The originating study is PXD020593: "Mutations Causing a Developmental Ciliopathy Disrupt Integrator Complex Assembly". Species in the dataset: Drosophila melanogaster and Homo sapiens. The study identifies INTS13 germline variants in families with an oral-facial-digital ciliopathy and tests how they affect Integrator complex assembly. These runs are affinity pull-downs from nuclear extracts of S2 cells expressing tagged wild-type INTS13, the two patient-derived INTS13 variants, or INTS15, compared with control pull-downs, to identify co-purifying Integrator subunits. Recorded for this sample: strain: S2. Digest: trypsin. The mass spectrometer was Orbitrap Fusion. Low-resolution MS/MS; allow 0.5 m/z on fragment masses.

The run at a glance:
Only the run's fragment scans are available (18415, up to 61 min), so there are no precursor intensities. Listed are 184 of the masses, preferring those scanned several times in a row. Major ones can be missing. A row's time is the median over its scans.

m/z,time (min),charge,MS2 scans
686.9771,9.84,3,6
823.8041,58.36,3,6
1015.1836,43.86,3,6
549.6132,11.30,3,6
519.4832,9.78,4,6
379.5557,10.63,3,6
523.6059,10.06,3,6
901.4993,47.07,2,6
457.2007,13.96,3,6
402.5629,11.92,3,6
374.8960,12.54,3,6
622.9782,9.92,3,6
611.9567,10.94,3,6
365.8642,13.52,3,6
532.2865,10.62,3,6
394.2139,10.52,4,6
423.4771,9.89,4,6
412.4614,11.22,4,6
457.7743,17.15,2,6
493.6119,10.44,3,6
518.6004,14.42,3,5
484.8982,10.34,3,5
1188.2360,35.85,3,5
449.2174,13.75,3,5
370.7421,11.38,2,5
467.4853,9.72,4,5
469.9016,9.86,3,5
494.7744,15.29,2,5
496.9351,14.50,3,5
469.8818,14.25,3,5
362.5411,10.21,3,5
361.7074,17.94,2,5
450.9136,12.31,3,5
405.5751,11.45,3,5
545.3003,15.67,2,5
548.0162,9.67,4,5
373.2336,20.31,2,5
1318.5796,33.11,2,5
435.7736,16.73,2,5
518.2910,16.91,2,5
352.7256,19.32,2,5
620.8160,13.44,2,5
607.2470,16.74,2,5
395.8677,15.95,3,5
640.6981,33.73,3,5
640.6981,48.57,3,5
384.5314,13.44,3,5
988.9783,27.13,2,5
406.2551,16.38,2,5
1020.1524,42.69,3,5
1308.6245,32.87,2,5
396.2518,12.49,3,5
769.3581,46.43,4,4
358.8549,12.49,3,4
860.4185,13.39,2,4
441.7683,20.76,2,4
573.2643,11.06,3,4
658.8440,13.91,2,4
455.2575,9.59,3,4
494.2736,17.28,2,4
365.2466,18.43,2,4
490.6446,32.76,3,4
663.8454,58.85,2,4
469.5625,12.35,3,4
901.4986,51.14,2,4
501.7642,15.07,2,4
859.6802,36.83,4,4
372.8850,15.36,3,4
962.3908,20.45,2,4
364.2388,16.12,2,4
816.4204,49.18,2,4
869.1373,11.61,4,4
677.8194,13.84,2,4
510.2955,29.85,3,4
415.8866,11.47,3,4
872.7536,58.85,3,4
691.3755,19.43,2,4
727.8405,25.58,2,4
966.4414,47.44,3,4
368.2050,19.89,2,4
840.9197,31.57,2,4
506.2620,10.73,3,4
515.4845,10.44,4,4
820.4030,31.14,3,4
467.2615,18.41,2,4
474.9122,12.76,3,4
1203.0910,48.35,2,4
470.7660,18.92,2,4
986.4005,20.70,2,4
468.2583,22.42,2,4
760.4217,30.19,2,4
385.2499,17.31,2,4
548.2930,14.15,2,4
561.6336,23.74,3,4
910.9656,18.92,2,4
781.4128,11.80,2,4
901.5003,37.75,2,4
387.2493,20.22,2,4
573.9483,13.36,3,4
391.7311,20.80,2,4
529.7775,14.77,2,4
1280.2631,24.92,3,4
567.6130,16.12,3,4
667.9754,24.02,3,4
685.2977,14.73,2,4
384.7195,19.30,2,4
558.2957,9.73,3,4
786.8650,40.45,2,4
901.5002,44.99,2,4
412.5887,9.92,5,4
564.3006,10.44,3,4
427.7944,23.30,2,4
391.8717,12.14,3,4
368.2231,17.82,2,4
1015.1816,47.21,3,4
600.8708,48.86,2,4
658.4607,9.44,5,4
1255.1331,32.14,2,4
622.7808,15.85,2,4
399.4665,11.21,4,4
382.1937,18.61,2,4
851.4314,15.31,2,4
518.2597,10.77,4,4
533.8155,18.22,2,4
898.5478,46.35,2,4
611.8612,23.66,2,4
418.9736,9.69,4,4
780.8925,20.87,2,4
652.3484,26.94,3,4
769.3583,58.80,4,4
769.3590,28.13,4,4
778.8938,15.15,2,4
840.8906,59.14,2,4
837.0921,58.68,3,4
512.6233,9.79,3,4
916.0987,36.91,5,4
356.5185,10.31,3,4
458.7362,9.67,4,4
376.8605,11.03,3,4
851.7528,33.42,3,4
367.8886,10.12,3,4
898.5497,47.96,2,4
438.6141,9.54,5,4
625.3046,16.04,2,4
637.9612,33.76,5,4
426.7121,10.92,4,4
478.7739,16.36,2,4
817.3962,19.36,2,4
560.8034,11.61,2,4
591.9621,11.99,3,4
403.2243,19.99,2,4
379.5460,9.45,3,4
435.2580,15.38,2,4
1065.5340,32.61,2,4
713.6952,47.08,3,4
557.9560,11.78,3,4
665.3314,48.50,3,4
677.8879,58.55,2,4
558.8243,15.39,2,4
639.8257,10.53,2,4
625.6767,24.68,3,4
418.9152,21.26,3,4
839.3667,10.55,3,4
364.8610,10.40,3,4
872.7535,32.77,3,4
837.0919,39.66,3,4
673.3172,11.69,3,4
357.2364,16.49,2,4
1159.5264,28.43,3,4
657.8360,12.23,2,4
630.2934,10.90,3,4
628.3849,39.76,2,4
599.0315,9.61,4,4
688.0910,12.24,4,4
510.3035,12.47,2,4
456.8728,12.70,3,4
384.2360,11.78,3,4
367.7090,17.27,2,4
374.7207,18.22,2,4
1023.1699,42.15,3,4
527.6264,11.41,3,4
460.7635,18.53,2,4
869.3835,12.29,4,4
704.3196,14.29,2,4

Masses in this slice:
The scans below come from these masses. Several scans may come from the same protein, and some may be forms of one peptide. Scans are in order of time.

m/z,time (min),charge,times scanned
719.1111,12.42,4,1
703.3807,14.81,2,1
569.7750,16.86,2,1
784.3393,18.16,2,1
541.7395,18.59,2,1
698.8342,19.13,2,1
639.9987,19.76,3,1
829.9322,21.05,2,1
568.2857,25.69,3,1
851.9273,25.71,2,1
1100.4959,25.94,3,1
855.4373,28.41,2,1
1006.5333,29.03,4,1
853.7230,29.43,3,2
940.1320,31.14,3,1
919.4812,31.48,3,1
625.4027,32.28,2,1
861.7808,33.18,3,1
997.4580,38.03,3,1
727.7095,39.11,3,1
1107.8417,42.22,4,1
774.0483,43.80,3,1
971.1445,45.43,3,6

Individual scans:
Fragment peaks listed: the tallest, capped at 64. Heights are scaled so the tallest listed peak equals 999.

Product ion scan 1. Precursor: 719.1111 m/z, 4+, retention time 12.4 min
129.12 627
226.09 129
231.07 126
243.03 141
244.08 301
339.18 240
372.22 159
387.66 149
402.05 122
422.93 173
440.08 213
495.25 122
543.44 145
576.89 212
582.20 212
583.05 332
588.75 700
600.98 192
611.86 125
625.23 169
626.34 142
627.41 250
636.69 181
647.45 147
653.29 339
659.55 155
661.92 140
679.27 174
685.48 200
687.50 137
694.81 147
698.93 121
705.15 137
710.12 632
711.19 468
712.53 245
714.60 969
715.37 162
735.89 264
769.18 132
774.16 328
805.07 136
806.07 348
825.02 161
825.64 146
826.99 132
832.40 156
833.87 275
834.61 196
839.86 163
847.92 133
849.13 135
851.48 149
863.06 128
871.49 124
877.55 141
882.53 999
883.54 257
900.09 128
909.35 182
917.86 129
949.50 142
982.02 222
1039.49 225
Suggested sequence: QNLTPLKN[Deamidated]GAAPGSVHSNHSSPSSTASPK as its M+1 isotope, 85%
Source protein: Activated Cdc42 kinase Ack (Ack, Q9VZI2)
Peak identities: 129.12: y1-18, 226.09: b2-17 or y2-18, 243.03: b2, 244.08: y2, 339.18: b3-17 or y7(2+), 402.05: y4, 543.44: y11(2+), 588.75: y18(3+), 712.53: y14(2+), 714.60: precursor-18(4+), 774.16: y8 or y24(3+), 833.87: y17(2+), 882.53: y18(2+), 917.86: y19(2+), 949.50: b9-18, 982.02: y21(2+), 1039.49: y22(2+)

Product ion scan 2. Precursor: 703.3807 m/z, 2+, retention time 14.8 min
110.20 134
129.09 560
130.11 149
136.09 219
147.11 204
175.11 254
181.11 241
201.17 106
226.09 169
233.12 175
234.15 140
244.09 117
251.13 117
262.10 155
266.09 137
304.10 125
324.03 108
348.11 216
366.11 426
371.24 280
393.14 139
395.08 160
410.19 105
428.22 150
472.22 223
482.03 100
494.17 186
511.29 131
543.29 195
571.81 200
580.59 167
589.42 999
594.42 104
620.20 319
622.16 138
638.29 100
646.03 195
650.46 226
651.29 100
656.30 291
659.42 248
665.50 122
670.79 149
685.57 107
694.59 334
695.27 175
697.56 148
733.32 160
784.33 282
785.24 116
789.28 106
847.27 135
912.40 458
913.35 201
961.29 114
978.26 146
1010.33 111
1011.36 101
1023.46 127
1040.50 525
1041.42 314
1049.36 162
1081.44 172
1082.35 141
Suggested sequence: DLHQQQLATPVR, 99%
Source protein: Activated Cdc42 kinase Ack (Ack, Q9VZI2)
Peak identities: 175.11: y1, 348.11: b3-18, 366.11: b3, 371.24: y3, 472.22: y4, 494.17: b4, 543.29: y5, 589.42: y10(2+), 622.16: b5, 638.29: y6-18, 646.03: y11(2+), 656.30: y6, 694.59: precursor-18(2+), 733.32: b6-17, 784.33: y7, 785.24: y7 isotope, 912.40: y8, 913.35: y8 isotope, 1023.46: y9-17, 1040.50: y9, 1041.42: y9 isotope

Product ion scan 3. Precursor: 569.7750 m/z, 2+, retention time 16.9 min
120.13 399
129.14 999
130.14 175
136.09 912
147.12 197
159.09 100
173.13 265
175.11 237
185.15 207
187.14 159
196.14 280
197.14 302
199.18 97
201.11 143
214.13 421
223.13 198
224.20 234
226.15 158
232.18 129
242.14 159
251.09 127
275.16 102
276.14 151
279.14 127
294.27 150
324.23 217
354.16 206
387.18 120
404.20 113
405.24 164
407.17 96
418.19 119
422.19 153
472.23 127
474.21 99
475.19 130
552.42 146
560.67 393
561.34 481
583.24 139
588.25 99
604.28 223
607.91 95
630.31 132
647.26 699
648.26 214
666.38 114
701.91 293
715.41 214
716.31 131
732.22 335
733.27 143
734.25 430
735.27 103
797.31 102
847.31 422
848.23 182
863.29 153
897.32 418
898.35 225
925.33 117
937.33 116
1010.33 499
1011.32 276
Suggested sequence: KYDQWWGR, 99%
Source protein: RE01730p (Swim, Q7JWQ7)
Peak identities: 136.09: immonium Y, 159.09: immonium W, 175.11: y1, 214.13: y2-18, 232.18: y2, 275.16: b2-17, 407.17: b3, 418.19: y3, 560.67: precursor-18(2+), 604.28: y4, 732.22: y5, 733.27: y5 isotope, 847.31: y6, 848.23: y6 isotope, 1010.33: y7, 1011.32: y7 isotope

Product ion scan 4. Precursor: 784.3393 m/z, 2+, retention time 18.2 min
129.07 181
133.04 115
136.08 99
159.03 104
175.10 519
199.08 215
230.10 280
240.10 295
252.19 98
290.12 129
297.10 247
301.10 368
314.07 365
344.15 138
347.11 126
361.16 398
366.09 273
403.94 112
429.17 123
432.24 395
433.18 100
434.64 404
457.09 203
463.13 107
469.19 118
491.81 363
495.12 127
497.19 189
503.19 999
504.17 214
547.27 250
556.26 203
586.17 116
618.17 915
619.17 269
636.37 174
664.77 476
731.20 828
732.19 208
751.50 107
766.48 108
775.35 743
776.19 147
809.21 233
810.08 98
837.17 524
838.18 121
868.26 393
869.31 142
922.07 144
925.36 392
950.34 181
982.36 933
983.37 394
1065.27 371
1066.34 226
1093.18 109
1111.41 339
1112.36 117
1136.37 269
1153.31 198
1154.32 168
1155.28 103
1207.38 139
Suggested sequence: [Gln->pyro-Glu]-QQGC[Carbamidomethyl]EGGHLDAAWR, 99%
Source protein: RE01730p (Swim, Q7JWQ7)
Peak identities: 159.03: immonium W, 175.10: y1, 240.10: b2, 297.10: b3, 344.15: y2-17, 361.16: y2, 432.24: y3, 433.18: y3 isotope, 434.64: y7(2+), 457.09: b4, 463.13: y8(2+), 491.81: y9(2+), 503.19: y4, 504.17: y4 isotope, 556.26: y10(2+), 586.17: b5, 618.17: y5, 619.17: y5 isotope, 636.37: y11(2+), 664.77: y12(2+), 731.20: y6, 732.19: y6 isotope, 775.35: precursor-18(2+), 809.21: a8, 837.17: b8, 838.18: b8 isotope, 868.26: y7, 869.31: y7 isotope, 925.36: y8, 950.34: b9, 982.36: y9, 983.37: y9 isotope, 1065.27: b10, 1066.34: b10 isotope, 1111.41: y10, 1112.36: y10 isotope, 1136.37: b11, 1207.38: b12

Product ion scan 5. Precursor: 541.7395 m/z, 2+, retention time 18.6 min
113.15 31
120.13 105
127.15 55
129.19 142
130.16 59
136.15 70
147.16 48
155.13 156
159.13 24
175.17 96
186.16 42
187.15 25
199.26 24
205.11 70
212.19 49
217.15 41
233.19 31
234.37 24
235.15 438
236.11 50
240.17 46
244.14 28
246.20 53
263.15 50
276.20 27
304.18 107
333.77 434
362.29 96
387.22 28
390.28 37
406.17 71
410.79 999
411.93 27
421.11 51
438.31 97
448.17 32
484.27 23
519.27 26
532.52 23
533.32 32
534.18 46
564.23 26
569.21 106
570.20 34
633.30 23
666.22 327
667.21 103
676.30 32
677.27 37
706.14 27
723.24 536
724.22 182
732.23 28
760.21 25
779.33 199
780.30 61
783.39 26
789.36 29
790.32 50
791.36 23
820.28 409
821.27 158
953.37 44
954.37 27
Suggested sequence: DFPGPYC[Carbamidomethyl]AR, 99%
Source protein: RE01730p (Swim, Q7JWQ7)
Peak identities: 120.13: immonium F, 136.15: immonium Y, 175.17: y1, 235.15: a2, 246.20: y2, 263.15: b2, 333.77: y5(2+), 362.29: y6(2+), 406.17: y3, 410.79: y7(2+), 484.27: y8(2+), 569.21: y4, 570.20: y4 isotope, 666.22: y5, 667.21: y5 isotope, 677.27: b6, 723.24: y6, 724.22: y6 isotope, 820.28: y7, 821.27: y7 isotope

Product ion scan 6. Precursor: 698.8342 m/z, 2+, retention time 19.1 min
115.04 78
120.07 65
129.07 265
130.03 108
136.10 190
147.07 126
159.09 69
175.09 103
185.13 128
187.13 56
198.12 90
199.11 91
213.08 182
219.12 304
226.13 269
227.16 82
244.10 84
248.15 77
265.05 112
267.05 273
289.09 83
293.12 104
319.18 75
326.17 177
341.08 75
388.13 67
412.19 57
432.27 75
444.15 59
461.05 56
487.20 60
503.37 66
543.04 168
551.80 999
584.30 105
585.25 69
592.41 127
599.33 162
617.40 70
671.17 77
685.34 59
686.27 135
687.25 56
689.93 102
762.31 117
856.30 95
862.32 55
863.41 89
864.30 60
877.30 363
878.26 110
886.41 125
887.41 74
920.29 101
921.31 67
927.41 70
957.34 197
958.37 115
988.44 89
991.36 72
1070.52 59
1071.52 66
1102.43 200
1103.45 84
Suggested sequence: EYLASM[Oxidation]SPPVMR, 99%
Source protein: Activated Cdc42 kinase Ack (Ack, Q9VZI2)
Peak identities: 136.10: immonium Y, 175.09: y1, 265.05: a2, 289.09: y2-17, 293.12: b2, 599.33: y5, 686.27: y6, 687.25: y6 isotope, 689.93: precursor-18(2+), 877.30: b8-18, 878.26: b8-18 isotope, 920.29: y8, 921.31: y8 isotope, 991.36: y9

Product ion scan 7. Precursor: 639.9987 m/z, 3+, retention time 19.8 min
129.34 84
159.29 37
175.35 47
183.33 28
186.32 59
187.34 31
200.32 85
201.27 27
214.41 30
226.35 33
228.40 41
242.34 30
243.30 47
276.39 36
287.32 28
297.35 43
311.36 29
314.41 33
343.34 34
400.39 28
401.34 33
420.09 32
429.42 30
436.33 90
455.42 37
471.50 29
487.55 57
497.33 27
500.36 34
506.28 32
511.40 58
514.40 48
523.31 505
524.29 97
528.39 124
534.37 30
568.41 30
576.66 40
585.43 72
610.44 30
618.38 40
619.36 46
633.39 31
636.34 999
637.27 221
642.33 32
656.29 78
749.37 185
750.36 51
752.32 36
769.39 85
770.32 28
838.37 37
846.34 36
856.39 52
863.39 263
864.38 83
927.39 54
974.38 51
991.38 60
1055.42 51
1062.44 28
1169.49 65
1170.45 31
Suggested sequence: GKENVQLSAQNILSC[Carbamidomethyl]TR, 99%
Source protein: RE01730p (Swim, Q7JWQ7)
Peak identities: 436.33: y3, 523.31: y4, 524.29: y4 isotope, 528.39: b10(2+) or b5, 585.43: b11(2+), 636.34: y5, 637.27: y5 isotope, 656.29: b6, 749.37: y6, 750.36: y6 isotope, 752.32: b7-17, 769.39: b7, 770.32: b7 isotope, 846.34: y7-17, 856.39: b8, 863.39: y7, 864.38: y7 isotope, 927.39: b9, 991.38: y8, 1055.42: b10, 1062.44: y9, 1169.49: b11, 1170.45: b11 isotope

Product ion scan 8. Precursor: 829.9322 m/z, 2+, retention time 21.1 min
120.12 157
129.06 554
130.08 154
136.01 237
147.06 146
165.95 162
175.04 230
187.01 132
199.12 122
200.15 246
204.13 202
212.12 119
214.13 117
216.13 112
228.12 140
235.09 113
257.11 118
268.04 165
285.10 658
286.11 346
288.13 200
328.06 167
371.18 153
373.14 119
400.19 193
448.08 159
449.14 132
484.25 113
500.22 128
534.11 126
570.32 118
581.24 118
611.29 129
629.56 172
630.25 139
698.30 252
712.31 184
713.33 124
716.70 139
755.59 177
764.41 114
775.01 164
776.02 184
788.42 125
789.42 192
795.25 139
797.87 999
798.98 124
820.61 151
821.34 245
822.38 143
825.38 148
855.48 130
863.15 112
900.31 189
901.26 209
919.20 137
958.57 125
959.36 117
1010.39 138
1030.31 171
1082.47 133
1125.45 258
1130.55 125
Suggested sequence: ESAIKELEQLQNEK, 60%
Source protein: Sterile20-like kinase, isoform B (Slik, Q9W179), if the peptide is right
Peak identities: 129.06: y1-18, 147.06: y1, 199.12: b2-18, 288.13: b3, 373.14: a4 or y3-17, 500.22: y4-18, 630.25: a6 or y10(2+), 900.31: b8, 1130.55: y9

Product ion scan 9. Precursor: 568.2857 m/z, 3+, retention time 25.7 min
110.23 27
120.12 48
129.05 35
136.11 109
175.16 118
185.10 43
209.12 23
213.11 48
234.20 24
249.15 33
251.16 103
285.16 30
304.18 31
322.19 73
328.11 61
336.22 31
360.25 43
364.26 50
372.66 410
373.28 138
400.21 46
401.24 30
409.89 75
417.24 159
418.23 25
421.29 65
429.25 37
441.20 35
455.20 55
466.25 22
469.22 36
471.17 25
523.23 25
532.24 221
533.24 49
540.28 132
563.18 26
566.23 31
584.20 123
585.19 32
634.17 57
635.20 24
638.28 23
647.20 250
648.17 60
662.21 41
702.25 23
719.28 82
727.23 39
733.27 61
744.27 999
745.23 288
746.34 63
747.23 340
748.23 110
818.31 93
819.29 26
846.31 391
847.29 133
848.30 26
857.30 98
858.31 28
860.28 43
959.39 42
Suggested sequence: LAHFDYVLPDDLER, 99%
Source protein: Activated Cdc42 kinase Ack (Ack, Q9VZI2)
Peak identities: 120.12: immonium F, 136.11: immonium Y, 175.16: y1, 185.10: b2, 322.19: b3, 372.66: y6(2+), 417.24: y3, 418.23: y3 isotope, 429.25: y7(2+), 441.20: a4, 469.22: b4, 532.24: y4, 533.24: y4 isotope, 566.23: b5-18, 584.20: b5, 585.19: b5 isotope, 647.20: y5, 648.17: y5 isotope, 719.28: a6, 727.23: y6-17, 744.27: y6, 745.23: y6 isotope, 747.23: b6, 748.23: b6 isotope, 818.31: a7, 846.31: b7, 847.29: b7 isotope, 857.30: y7, 858.31: y7 isotope, 959.39: b8

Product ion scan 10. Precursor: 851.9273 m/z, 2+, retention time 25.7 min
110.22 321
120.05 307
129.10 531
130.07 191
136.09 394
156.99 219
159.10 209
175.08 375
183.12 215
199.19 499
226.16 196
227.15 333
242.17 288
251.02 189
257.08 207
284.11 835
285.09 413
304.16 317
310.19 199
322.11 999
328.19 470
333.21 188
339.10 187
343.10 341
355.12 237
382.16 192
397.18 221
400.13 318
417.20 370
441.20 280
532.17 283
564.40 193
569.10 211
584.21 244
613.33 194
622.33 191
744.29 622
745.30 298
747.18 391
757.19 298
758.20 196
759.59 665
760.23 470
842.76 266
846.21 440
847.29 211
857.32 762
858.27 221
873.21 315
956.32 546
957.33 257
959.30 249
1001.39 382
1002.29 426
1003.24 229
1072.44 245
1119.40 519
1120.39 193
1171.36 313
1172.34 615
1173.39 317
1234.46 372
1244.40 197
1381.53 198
Same neutral mass as scan 9, at another charge and at about the same time. Shared peaks include scan 9's b6, b7, b8, y1, y3, y4, y6 and y7.
Suggested sequence: LAHFDYVLPDDLER, 99%
Source protein: Activated Cdc42 kinase Ack (Ack, Q9VZI2)
Peak identities: 110.22: immonium H, 120.05: immonium F, 136.09: immonium Y, 156.99: a2 or y1-18, 175.08: y1, 304.16: y2, 322.11: b3, 417.20: y3, 441.20: a4, 532.17: y4, 584.21: b5, 744.29: y6, 745.30: y6 isotope, 747.18: b6, 760.23: y12(2+), 842.76: precursor-18(2+), 846.21: b7, 847.29: b7 isotope, 857.32: y7, 858.27: y7 isotope, 956.32: y8, 957.33: y8 isotope, 959.30: b8, 1119.40: y9, 1120.39: y9 isotope, 1171.36: b10, 1234.46: y10, 1381.53: y11

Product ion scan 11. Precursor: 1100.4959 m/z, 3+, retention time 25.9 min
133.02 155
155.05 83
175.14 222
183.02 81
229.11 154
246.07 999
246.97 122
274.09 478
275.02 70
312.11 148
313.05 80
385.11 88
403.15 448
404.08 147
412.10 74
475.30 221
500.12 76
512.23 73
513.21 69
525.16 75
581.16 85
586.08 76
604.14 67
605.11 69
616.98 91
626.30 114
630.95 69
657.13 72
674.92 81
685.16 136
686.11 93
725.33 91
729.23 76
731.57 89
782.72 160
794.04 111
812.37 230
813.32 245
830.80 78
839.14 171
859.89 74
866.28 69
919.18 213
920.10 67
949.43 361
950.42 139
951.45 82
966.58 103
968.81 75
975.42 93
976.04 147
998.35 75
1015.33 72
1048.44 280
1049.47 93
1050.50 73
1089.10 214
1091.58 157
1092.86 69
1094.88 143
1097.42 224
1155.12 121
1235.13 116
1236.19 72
Suggested sequence: C[Carbamidomethyl]LEGGSVQC[Carbamidomethyl]DEDLC[Carbamidomethyl]LTDDAIVHSVNSIHR, 99%
Source protein: RE01730p (Swim, Q7JWQ7)
Peak identities: 133.02: a1, 175.14: y1, 246.07: a2, 274.09: b2, 312.11: y2, 385.11: b3-18, 403.15: b3, 404.08: b3 isotope, 475.30: y8(2+), 500.12: b5-17, 512.23: y4, 586.08: b6-18, 604.14: b6, 616.98: y11(2+), 626.30: y5, 685.16: b7-18, 725.33: y6, 782.72: y14(2+), 812.37: y7, 813.32: b8-18, 839.14: y15(2+), 859.89: b15-18(2+), 919.18: y16(2+) or b16(2+), 949.43: y8, 950.42: y8 isotope, 966.58: y17-18(2+) or y26(3+), 975.42: y17(2+), 1048.44: y9, 1049.47: y9 isotope, 1097.42: y19(2+), 1155.12: y20(2+), 1235.13: y21(2+)

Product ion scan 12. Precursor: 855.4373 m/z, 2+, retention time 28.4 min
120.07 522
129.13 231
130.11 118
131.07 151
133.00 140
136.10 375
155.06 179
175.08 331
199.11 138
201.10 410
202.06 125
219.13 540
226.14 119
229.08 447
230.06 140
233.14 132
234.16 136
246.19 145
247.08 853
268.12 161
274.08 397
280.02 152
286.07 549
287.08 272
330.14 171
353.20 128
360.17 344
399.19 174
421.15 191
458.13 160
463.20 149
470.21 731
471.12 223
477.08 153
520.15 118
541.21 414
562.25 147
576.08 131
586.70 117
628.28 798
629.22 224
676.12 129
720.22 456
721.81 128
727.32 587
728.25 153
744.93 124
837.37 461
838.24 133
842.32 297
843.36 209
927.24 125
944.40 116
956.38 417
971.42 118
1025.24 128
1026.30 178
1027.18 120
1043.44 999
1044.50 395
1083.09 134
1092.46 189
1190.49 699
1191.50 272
Suggested sequence: VFLC[Carbamidomethyl]FSNDVSAPVVR, 99%
Source protein: AT28346p (p53, Q8IH92)
Peak identities: 120.07: immonium F, 175.08: y1, 219.13: a2, 229.08: b2-18, 247.08: b2, 274.08: y2, 360.17: b3, 470.21: y4, 471.12: y4 isotope, 520.15: b4, 541.21: y5, 628.28: y6, 629.22: y6 isotope, 727.32: y7, 728.25: y7 isotope, 842.32: y8, 956.38: y9, 1043.44: y10, 1044.50: y10 isotope, 1190.49: y11, 1191.50: y11 isotope

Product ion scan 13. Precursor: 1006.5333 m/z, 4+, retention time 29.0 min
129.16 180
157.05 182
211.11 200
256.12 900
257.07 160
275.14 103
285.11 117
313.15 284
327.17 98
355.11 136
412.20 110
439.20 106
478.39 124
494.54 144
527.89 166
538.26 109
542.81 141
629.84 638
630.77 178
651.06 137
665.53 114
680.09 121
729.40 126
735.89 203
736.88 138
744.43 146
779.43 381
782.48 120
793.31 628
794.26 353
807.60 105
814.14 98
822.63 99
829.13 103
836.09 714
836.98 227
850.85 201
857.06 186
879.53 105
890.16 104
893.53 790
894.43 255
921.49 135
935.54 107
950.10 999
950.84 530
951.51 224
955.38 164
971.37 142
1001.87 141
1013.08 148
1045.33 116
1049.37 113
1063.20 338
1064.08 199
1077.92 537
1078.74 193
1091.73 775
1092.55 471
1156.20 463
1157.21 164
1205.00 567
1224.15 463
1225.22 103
Suggested sequence: GVVVGPQRPPPPQFQQEGILIDISPDMRPIAEAGTGGAK, 99%
Source protein: Activated Cdc42 kinase Ack (Ack, Q9VZI2)
Peak identities: 129.16: a2 or y1-18, 157.05: b2, 256.12: b3, 275.14: y3, 355.11: b4, 412.20: b5, 494.54: b10(2+), 542.81: b11(2+), 629.84: y13(2+), 735.89: y15(2+), 744.43: y9-17, 779.43: y16(2+), 793.31: b8 or b15(2+), 836.09: y17(2+), 857.06: b16(2+), 893.53: y18(2+), 921.49: b17(2+), 950.10: y19(2+) or b18(2+), 971.37: y11, 1013.08: y29(3+), 1063.20: y21(2+) or b20(2+), 1077.92: y31(3+), 1091.73: y22(2+), 1156.20: y23(2+), 1205.00: y34(3+)

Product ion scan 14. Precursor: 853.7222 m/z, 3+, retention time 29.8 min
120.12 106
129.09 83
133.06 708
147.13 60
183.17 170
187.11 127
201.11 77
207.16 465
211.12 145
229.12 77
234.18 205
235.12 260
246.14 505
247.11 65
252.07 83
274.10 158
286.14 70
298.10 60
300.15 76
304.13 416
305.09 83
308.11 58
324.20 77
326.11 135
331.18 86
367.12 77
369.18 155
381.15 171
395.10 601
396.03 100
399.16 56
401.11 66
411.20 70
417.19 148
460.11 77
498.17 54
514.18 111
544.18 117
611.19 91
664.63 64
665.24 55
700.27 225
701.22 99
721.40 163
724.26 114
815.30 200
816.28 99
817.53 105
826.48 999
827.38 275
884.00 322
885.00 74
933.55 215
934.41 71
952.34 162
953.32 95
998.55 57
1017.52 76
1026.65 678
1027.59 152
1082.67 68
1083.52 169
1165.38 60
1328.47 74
Suggested sequence: SFC[Carbamidomethyl]IGEVDPIISC[Carbamidomethyl]EHN[Deamidated]GVYFSK, 98%
Source protein: RE01730p (Swim, Q7JWQ7)
Peak identities: 120.12: immonium F, 129.09: y1-18, 147.13: y1, 207.16: a2, 234.18: y2, 235.12: b2, 367.12: a3, 381.15: y3, 395.10: b3, 396.03: b3 isotope, 544.18: y4, 664.63: y11(2+), 700.27: y6, 701.22: y6 isotope, 721.40: y12(2+), 815.30: y7, 816.28: y7 isotope, 817.53: y14-18(2+), 826.48: y14(2+), 884.00: y15(2+), 933.55: y16(2+), 952.34: y8, 953.32: y8 isotope, 1017.52: y18-18(2+), 1026.65: y18(2+), 1328.47: y11

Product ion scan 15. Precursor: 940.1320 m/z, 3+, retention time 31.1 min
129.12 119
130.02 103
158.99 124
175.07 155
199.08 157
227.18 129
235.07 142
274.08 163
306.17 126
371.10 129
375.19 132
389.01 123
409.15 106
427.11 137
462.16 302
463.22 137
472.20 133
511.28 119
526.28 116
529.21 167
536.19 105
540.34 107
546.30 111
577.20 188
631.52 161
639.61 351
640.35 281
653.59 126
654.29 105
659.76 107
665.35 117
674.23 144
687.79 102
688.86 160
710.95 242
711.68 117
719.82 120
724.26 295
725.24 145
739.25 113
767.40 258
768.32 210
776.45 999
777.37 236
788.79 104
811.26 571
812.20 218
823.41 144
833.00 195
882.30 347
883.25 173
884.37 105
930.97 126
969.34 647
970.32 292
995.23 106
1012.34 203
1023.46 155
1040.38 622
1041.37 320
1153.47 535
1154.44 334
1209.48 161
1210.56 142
Suggested sequence: unknown

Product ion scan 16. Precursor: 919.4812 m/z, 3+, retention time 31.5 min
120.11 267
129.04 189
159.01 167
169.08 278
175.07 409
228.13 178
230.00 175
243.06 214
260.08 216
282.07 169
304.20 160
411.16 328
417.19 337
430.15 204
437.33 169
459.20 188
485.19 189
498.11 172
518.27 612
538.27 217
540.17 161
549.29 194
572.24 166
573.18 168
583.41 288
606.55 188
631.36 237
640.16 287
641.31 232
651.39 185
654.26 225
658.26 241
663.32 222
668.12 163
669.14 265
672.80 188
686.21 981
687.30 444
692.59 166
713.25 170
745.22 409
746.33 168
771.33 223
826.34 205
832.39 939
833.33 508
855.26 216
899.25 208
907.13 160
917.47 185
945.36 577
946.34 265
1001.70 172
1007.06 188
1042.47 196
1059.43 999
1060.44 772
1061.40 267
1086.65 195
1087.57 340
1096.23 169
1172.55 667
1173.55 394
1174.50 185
Suggested sequence: SNKENIPALESAAMQLNLSNLTLER, 99%
Source protein: Activated Cdc42 kinase Ack (Ack, Q9VZI2)
Peak identities: 175.07: y1, 230.00: b4(2+), 304.20: y2, 417.19: y3, 459.20: b4, 518.27: y4, 573.18: b5, 631.36: y5, 654.26: b13-18(2+), 658.26: a6, 663.32: b13(2+), 669.14: b6-17, 686.21: b6, 687.30: b6 isotope, 745.22: y6, 746.33: y6 isotope, 826.34: a8, 832.39: y7, 833.33: y7 isotope, 945.36: y8, 946.34: y8 isotope, 1042.47: y9-17, 1059.43: y9, 1060.44: y9 isotope, 1172.55: y10, 1173.55: y10 isotope

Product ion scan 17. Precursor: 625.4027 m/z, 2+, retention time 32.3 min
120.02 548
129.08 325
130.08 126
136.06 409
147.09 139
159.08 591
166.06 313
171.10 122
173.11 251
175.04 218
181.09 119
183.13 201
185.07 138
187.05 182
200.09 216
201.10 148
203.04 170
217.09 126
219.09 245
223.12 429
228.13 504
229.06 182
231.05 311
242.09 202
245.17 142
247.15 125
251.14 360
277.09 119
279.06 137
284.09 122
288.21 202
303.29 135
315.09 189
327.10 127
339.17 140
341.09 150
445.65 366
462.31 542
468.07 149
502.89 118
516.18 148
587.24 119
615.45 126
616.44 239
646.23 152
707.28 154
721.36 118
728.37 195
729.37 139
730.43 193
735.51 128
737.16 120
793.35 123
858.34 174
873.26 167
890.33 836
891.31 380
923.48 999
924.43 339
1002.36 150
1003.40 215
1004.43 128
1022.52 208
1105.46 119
Suggested sequence: QVVPALIQLLR, 90%
Source protein: E3 ubiquitin-protein ligase (F6M9W0)
Peak identities: 175.04: y1, 200.09: a2, 228.13: b2, 288.21: y2, 327.10: b3, 462.31: y8(2+), 616.44: precursor-18(2+), 721.36: b7, 923.48: y8, 924.43: y8 isotope, 1022.52: y9

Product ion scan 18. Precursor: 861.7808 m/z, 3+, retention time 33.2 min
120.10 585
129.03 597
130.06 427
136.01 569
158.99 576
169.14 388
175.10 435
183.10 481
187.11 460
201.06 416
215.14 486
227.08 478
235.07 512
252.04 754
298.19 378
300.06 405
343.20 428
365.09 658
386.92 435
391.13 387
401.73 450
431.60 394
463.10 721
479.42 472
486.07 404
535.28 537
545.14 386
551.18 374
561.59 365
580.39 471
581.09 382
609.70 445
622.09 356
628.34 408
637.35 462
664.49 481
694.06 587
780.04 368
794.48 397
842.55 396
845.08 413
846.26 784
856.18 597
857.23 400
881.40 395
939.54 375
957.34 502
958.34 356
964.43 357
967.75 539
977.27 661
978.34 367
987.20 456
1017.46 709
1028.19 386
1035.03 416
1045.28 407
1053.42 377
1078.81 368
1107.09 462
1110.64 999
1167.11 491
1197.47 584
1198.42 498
Suggested sequence: LLHNDAPLTIANLGYMNDLLTDR, 99%
Source protein: DNA polymerase alpha subunit B (PolA2, Q9VB62)
Peak identities: 136.01: immonium Y, 175.10: y1, 227.08: b2, 391.13: y3, 580.39: b11(2+), 637.35: b12(2+), 694.06: b13(2+), 846.26: y7, 977.27: y8, 978.34: y8 isotope, 1053.42: y19(2+), 1110.64: y20(2+), 1197.47: y10, 1198.42: y10 isotope

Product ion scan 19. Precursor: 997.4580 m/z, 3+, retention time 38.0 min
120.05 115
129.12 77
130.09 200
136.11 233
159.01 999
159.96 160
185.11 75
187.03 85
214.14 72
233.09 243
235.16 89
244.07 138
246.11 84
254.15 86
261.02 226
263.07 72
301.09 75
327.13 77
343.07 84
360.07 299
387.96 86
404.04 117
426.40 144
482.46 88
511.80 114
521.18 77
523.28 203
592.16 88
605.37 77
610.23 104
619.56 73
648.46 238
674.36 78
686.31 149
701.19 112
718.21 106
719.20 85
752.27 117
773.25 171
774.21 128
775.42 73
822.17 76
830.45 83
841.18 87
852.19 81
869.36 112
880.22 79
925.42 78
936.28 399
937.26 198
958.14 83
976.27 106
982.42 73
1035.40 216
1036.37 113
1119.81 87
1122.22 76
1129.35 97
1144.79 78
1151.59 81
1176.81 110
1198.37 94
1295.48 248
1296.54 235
Suggested sequence: GSNEC[Carbamidomethyl]GIEEYVLASWPYVYSYYNVK, 99%
Source protein: RE01730p (Swim, Q7JWQ7)
Peak identities: 129.12: y1-18, 136.11: immonium Y, 159.01: immonium W, 246.11: y2, 343.07: y3-17, 360.07: y3, 387.96: b4, 523.28: y4, 648.46: y10(2+), 686.31: y5, 701.19: b7-17, 718.21: b7, 773.25: y6, 936.28: y7, 937.26: y7 isotope, 958.14: b9-18, 976.27: b9, 1035.40: y8, 1036.37: y8 isotope, 1122.22: b10-17, 1198.37: y9, 1295.48: y10, 1296.54: y10 isotope

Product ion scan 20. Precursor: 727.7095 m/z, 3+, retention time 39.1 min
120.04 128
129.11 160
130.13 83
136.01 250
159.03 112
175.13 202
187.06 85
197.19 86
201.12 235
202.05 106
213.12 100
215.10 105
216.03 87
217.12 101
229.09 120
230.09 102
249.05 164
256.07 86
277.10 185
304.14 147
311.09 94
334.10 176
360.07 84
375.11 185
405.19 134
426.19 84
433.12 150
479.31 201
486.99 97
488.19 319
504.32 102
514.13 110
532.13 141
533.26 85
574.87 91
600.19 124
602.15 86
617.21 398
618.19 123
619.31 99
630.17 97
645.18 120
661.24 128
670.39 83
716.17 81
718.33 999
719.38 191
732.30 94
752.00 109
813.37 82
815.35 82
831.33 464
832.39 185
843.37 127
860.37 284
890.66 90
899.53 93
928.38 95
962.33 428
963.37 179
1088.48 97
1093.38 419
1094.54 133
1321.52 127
Suggested sequence: LYGVVLSQPMMMITELAER, 99%
Source protein: Activated Cdc42 kinase Ack (Ack, Q9VZI2)
Peak identities: 136.01: immonium Y, 175.13: y1, 249.05: a2, 277.10: b2, 304.14: y2, 334.10: b3, 375.11: y3, 405.19: a4, 433.12: b4, 479.31: b9(2+), 488.19: y4, 514.13: b5-18, 532.13: b5, 600.19: y5-17, 617.21: y5, 618.19: y5 isotope, 645.18: b6, 661.24: y11(2+), 718.33: y6, 719.38: y6 isotope, 732.30: b7 or b13(2+), 813.37: y7-18, 831.33: y7, 832.39: y7 isotope, 843.37: b8-17, 860.37: b8, 962.33: y8, 963.37: y8 isotope, 1088.48: b10, 1093.38: y9, 1094.54: y9 isotope, 1321.52: y11

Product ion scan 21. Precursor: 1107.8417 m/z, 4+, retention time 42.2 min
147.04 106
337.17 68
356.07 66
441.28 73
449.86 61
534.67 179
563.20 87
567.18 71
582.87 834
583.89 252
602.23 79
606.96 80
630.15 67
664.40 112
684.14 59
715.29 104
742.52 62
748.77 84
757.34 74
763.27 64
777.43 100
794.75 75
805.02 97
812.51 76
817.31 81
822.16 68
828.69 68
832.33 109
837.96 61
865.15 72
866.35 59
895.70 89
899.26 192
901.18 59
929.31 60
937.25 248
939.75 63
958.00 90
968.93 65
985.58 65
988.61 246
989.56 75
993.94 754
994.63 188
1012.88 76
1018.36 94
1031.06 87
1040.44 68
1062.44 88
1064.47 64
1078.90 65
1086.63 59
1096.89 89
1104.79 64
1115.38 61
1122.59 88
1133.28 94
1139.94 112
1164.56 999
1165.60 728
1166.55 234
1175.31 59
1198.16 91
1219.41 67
Suggested sequence: HPTHPEIRQTPLPEYPGQIIHIDIYSTERHLVLTAIDK, 90%
Source protein: RNA-directed DNA polymerase (pol, Q967S6)
Peak identities: 147.04: y1, 812.51: b7, 817.31: b14(2+), 899.26: b15(2+), 993.94: y17(2+), 1062.44: y18(2+), 1096.89: b19(2+)

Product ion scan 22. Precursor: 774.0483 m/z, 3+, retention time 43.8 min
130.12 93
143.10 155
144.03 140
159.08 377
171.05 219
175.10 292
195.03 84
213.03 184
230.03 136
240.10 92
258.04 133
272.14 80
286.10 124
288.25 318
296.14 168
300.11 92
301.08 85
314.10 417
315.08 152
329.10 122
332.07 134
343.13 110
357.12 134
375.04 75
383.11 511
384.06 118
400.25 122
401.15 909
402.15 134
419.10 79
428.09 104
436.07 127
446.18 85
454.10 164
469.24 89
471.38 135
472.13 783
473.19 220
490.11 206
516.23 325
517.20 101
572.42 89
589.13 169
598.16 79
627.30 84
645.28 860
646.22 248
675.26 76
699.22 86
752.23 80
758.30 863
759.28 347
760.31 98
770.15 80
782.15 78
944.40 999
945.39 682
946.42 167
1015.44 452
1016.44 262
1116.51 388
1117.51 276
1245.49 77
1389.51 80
Suggested sequence: [Acetyl]-TSTSAVDGGLGSETAWLEDLLR, 99%
Source protein: Activated Cdc42 kinase Ack (Ack, Q9VZI2)
Peak identities: 159.08: immonium W, 175.10: y1, 213.03: b2-18, 288.25: y2, 314.10: b3-18, 332.07: b3, 383.11: y3-18, 384.06: y3-18 isotope, 401.15: y3, 402.15: y3 isotope, 419.10: b4, 472.13: b5-18, 473.19: b5-18 isotope, 490.11: b5, 516.23: y4, 517.20: y4 isotope, 589.13: b6, 627.30: y5-18, 645.28: y5, 646.22: y5 isotope, 752.23: y13(2+), 758.30: y6, 759.28: y6 isotope, 782.15: b16(2+), 944.40: y7, 945.39: y7 isotope, 1015.44: y8, 1016.44: y8 isotope, 1116.51: y9, 1117.51: y9 isotope, 1245.49: y10, 1389.51: y12

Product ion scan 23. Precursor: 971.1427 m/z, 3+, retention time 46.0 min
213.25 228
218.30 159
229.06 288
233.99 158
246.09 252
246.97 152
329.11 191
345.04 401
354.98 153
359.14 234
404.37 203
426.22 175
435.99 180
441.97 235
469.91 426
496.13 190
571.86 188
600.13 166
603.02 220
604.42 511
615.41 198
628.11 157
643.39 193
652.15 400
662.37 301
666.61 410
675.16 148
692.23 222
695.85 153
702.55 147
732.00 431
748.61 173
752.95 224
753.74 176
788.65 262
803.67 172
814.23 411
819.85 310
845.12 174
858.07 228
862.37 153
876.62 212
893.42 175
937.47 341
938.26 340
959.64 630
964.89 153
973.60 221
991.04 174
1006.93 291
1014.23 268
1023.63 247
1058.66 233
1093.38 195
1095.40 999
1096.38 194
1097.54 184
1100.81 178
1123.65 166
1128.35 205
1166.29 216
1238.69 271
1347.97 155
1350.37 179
Suggested sequence: no peptide assigned

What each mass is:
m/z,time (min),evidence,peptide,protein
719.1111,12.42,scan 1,QNLTPLKN[Deamidated]GAAPGSVHSNHSSPSSTASPK as its M+1 isotope,Ack
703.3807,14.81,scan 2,DLHQQQLATPVR,Ack
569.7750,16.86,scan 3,KYDQWWGR,Swim
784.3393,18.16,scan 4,[Gln->pyro-Glu]-QQGC[Carbamidomethyl]EGGHLDAAWR,Swim
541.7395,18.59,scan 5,DFPGPYC[Carbamidomethyl]AR,Swim
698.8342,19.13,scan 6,EYLASM[Oxidation]SPPVMR,Ack
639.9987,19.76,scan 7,GKENVQLSAQNILSC[Carbamidomethyl]TR,Swim
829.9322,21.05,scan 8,ESAIKELEQLQNEK (uncertain),"Slik, if the peptide is right"
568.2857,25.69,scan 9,LAHFDYVLPDDLER,Ack
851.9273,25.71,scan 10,LAHFDYVLPDDLER,Ack
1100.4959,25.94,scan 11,C[Carbamidomethyl]LEGGSVQC[Carbamidomethyl]DEDLC[Carbamidomethyl]LTDDAIVHSVNSIHR,Swim
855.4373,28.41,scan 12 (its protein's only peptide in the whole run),VFLC[Carbamidomethyl]FSNDVSAPVVR,p53 (rests on one peptide)
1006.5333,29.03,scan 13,GVVVGPQRPPPPQFQQEGILIDISPDMRPIAEAGTGGAK,Ack
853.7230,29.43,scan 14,SFC[Carbamidomethyl]IGEVDPIISC[Carbamidomethyl]EHN[Deamidated]GVYFSK,Swim
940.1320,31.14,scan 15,not assigned,-
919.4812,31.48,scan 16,SNKENIPALESAAMQLNLSNLTLER,Ack
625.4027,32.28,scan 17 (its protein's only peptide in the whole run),QVVPALIQLLR,E3 ubiquitin-protein ligase (F6M9W0) (rests on one peptide)
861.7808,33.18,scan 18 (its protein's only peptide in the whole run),LLHNDAPLTIANLGYMNDLLTDR,PolA2 (rests on one peptide)
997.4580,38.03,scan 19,GSNEC[Carbamidomethyl]GIEEYVLASWPYVYSYYNVK,Swim
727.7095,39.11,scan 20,LYGVVLSQPMMMITELAER,Ack
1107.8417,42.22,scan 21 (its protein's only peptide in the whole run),HPTHPEIRQTPLPEYPGQIIHIDIYSTERHLVLTAIDK,pol (rests on one peptide)
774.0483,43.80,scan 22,[Acetyl]-TSTSAVDGGLGSETAWLEDLLR,Ack
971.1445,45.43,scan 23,not assigned,-

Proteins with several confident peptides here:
- Scans 1, 2, 6, 9, 10, 13, 16, 20 and 22: 8 peptides of Activated Cdc42 kinase Ack (Ack, Q9VZI2). These scans cover residues 2-23, 43-56, 190-208, 381-392, 530-568, 652-663, 712-736 and 799-827 of its 1073 residues.
- Scans 3, 4, 5, 7, 11, 14 and 19: 7 peptides of RE01730p (Swim, Q7JWQ7). These scans cover residues 30-38, 79-100, 113-141, 148-155, 232-248, 250-263 and 405-429 of its 431 residues.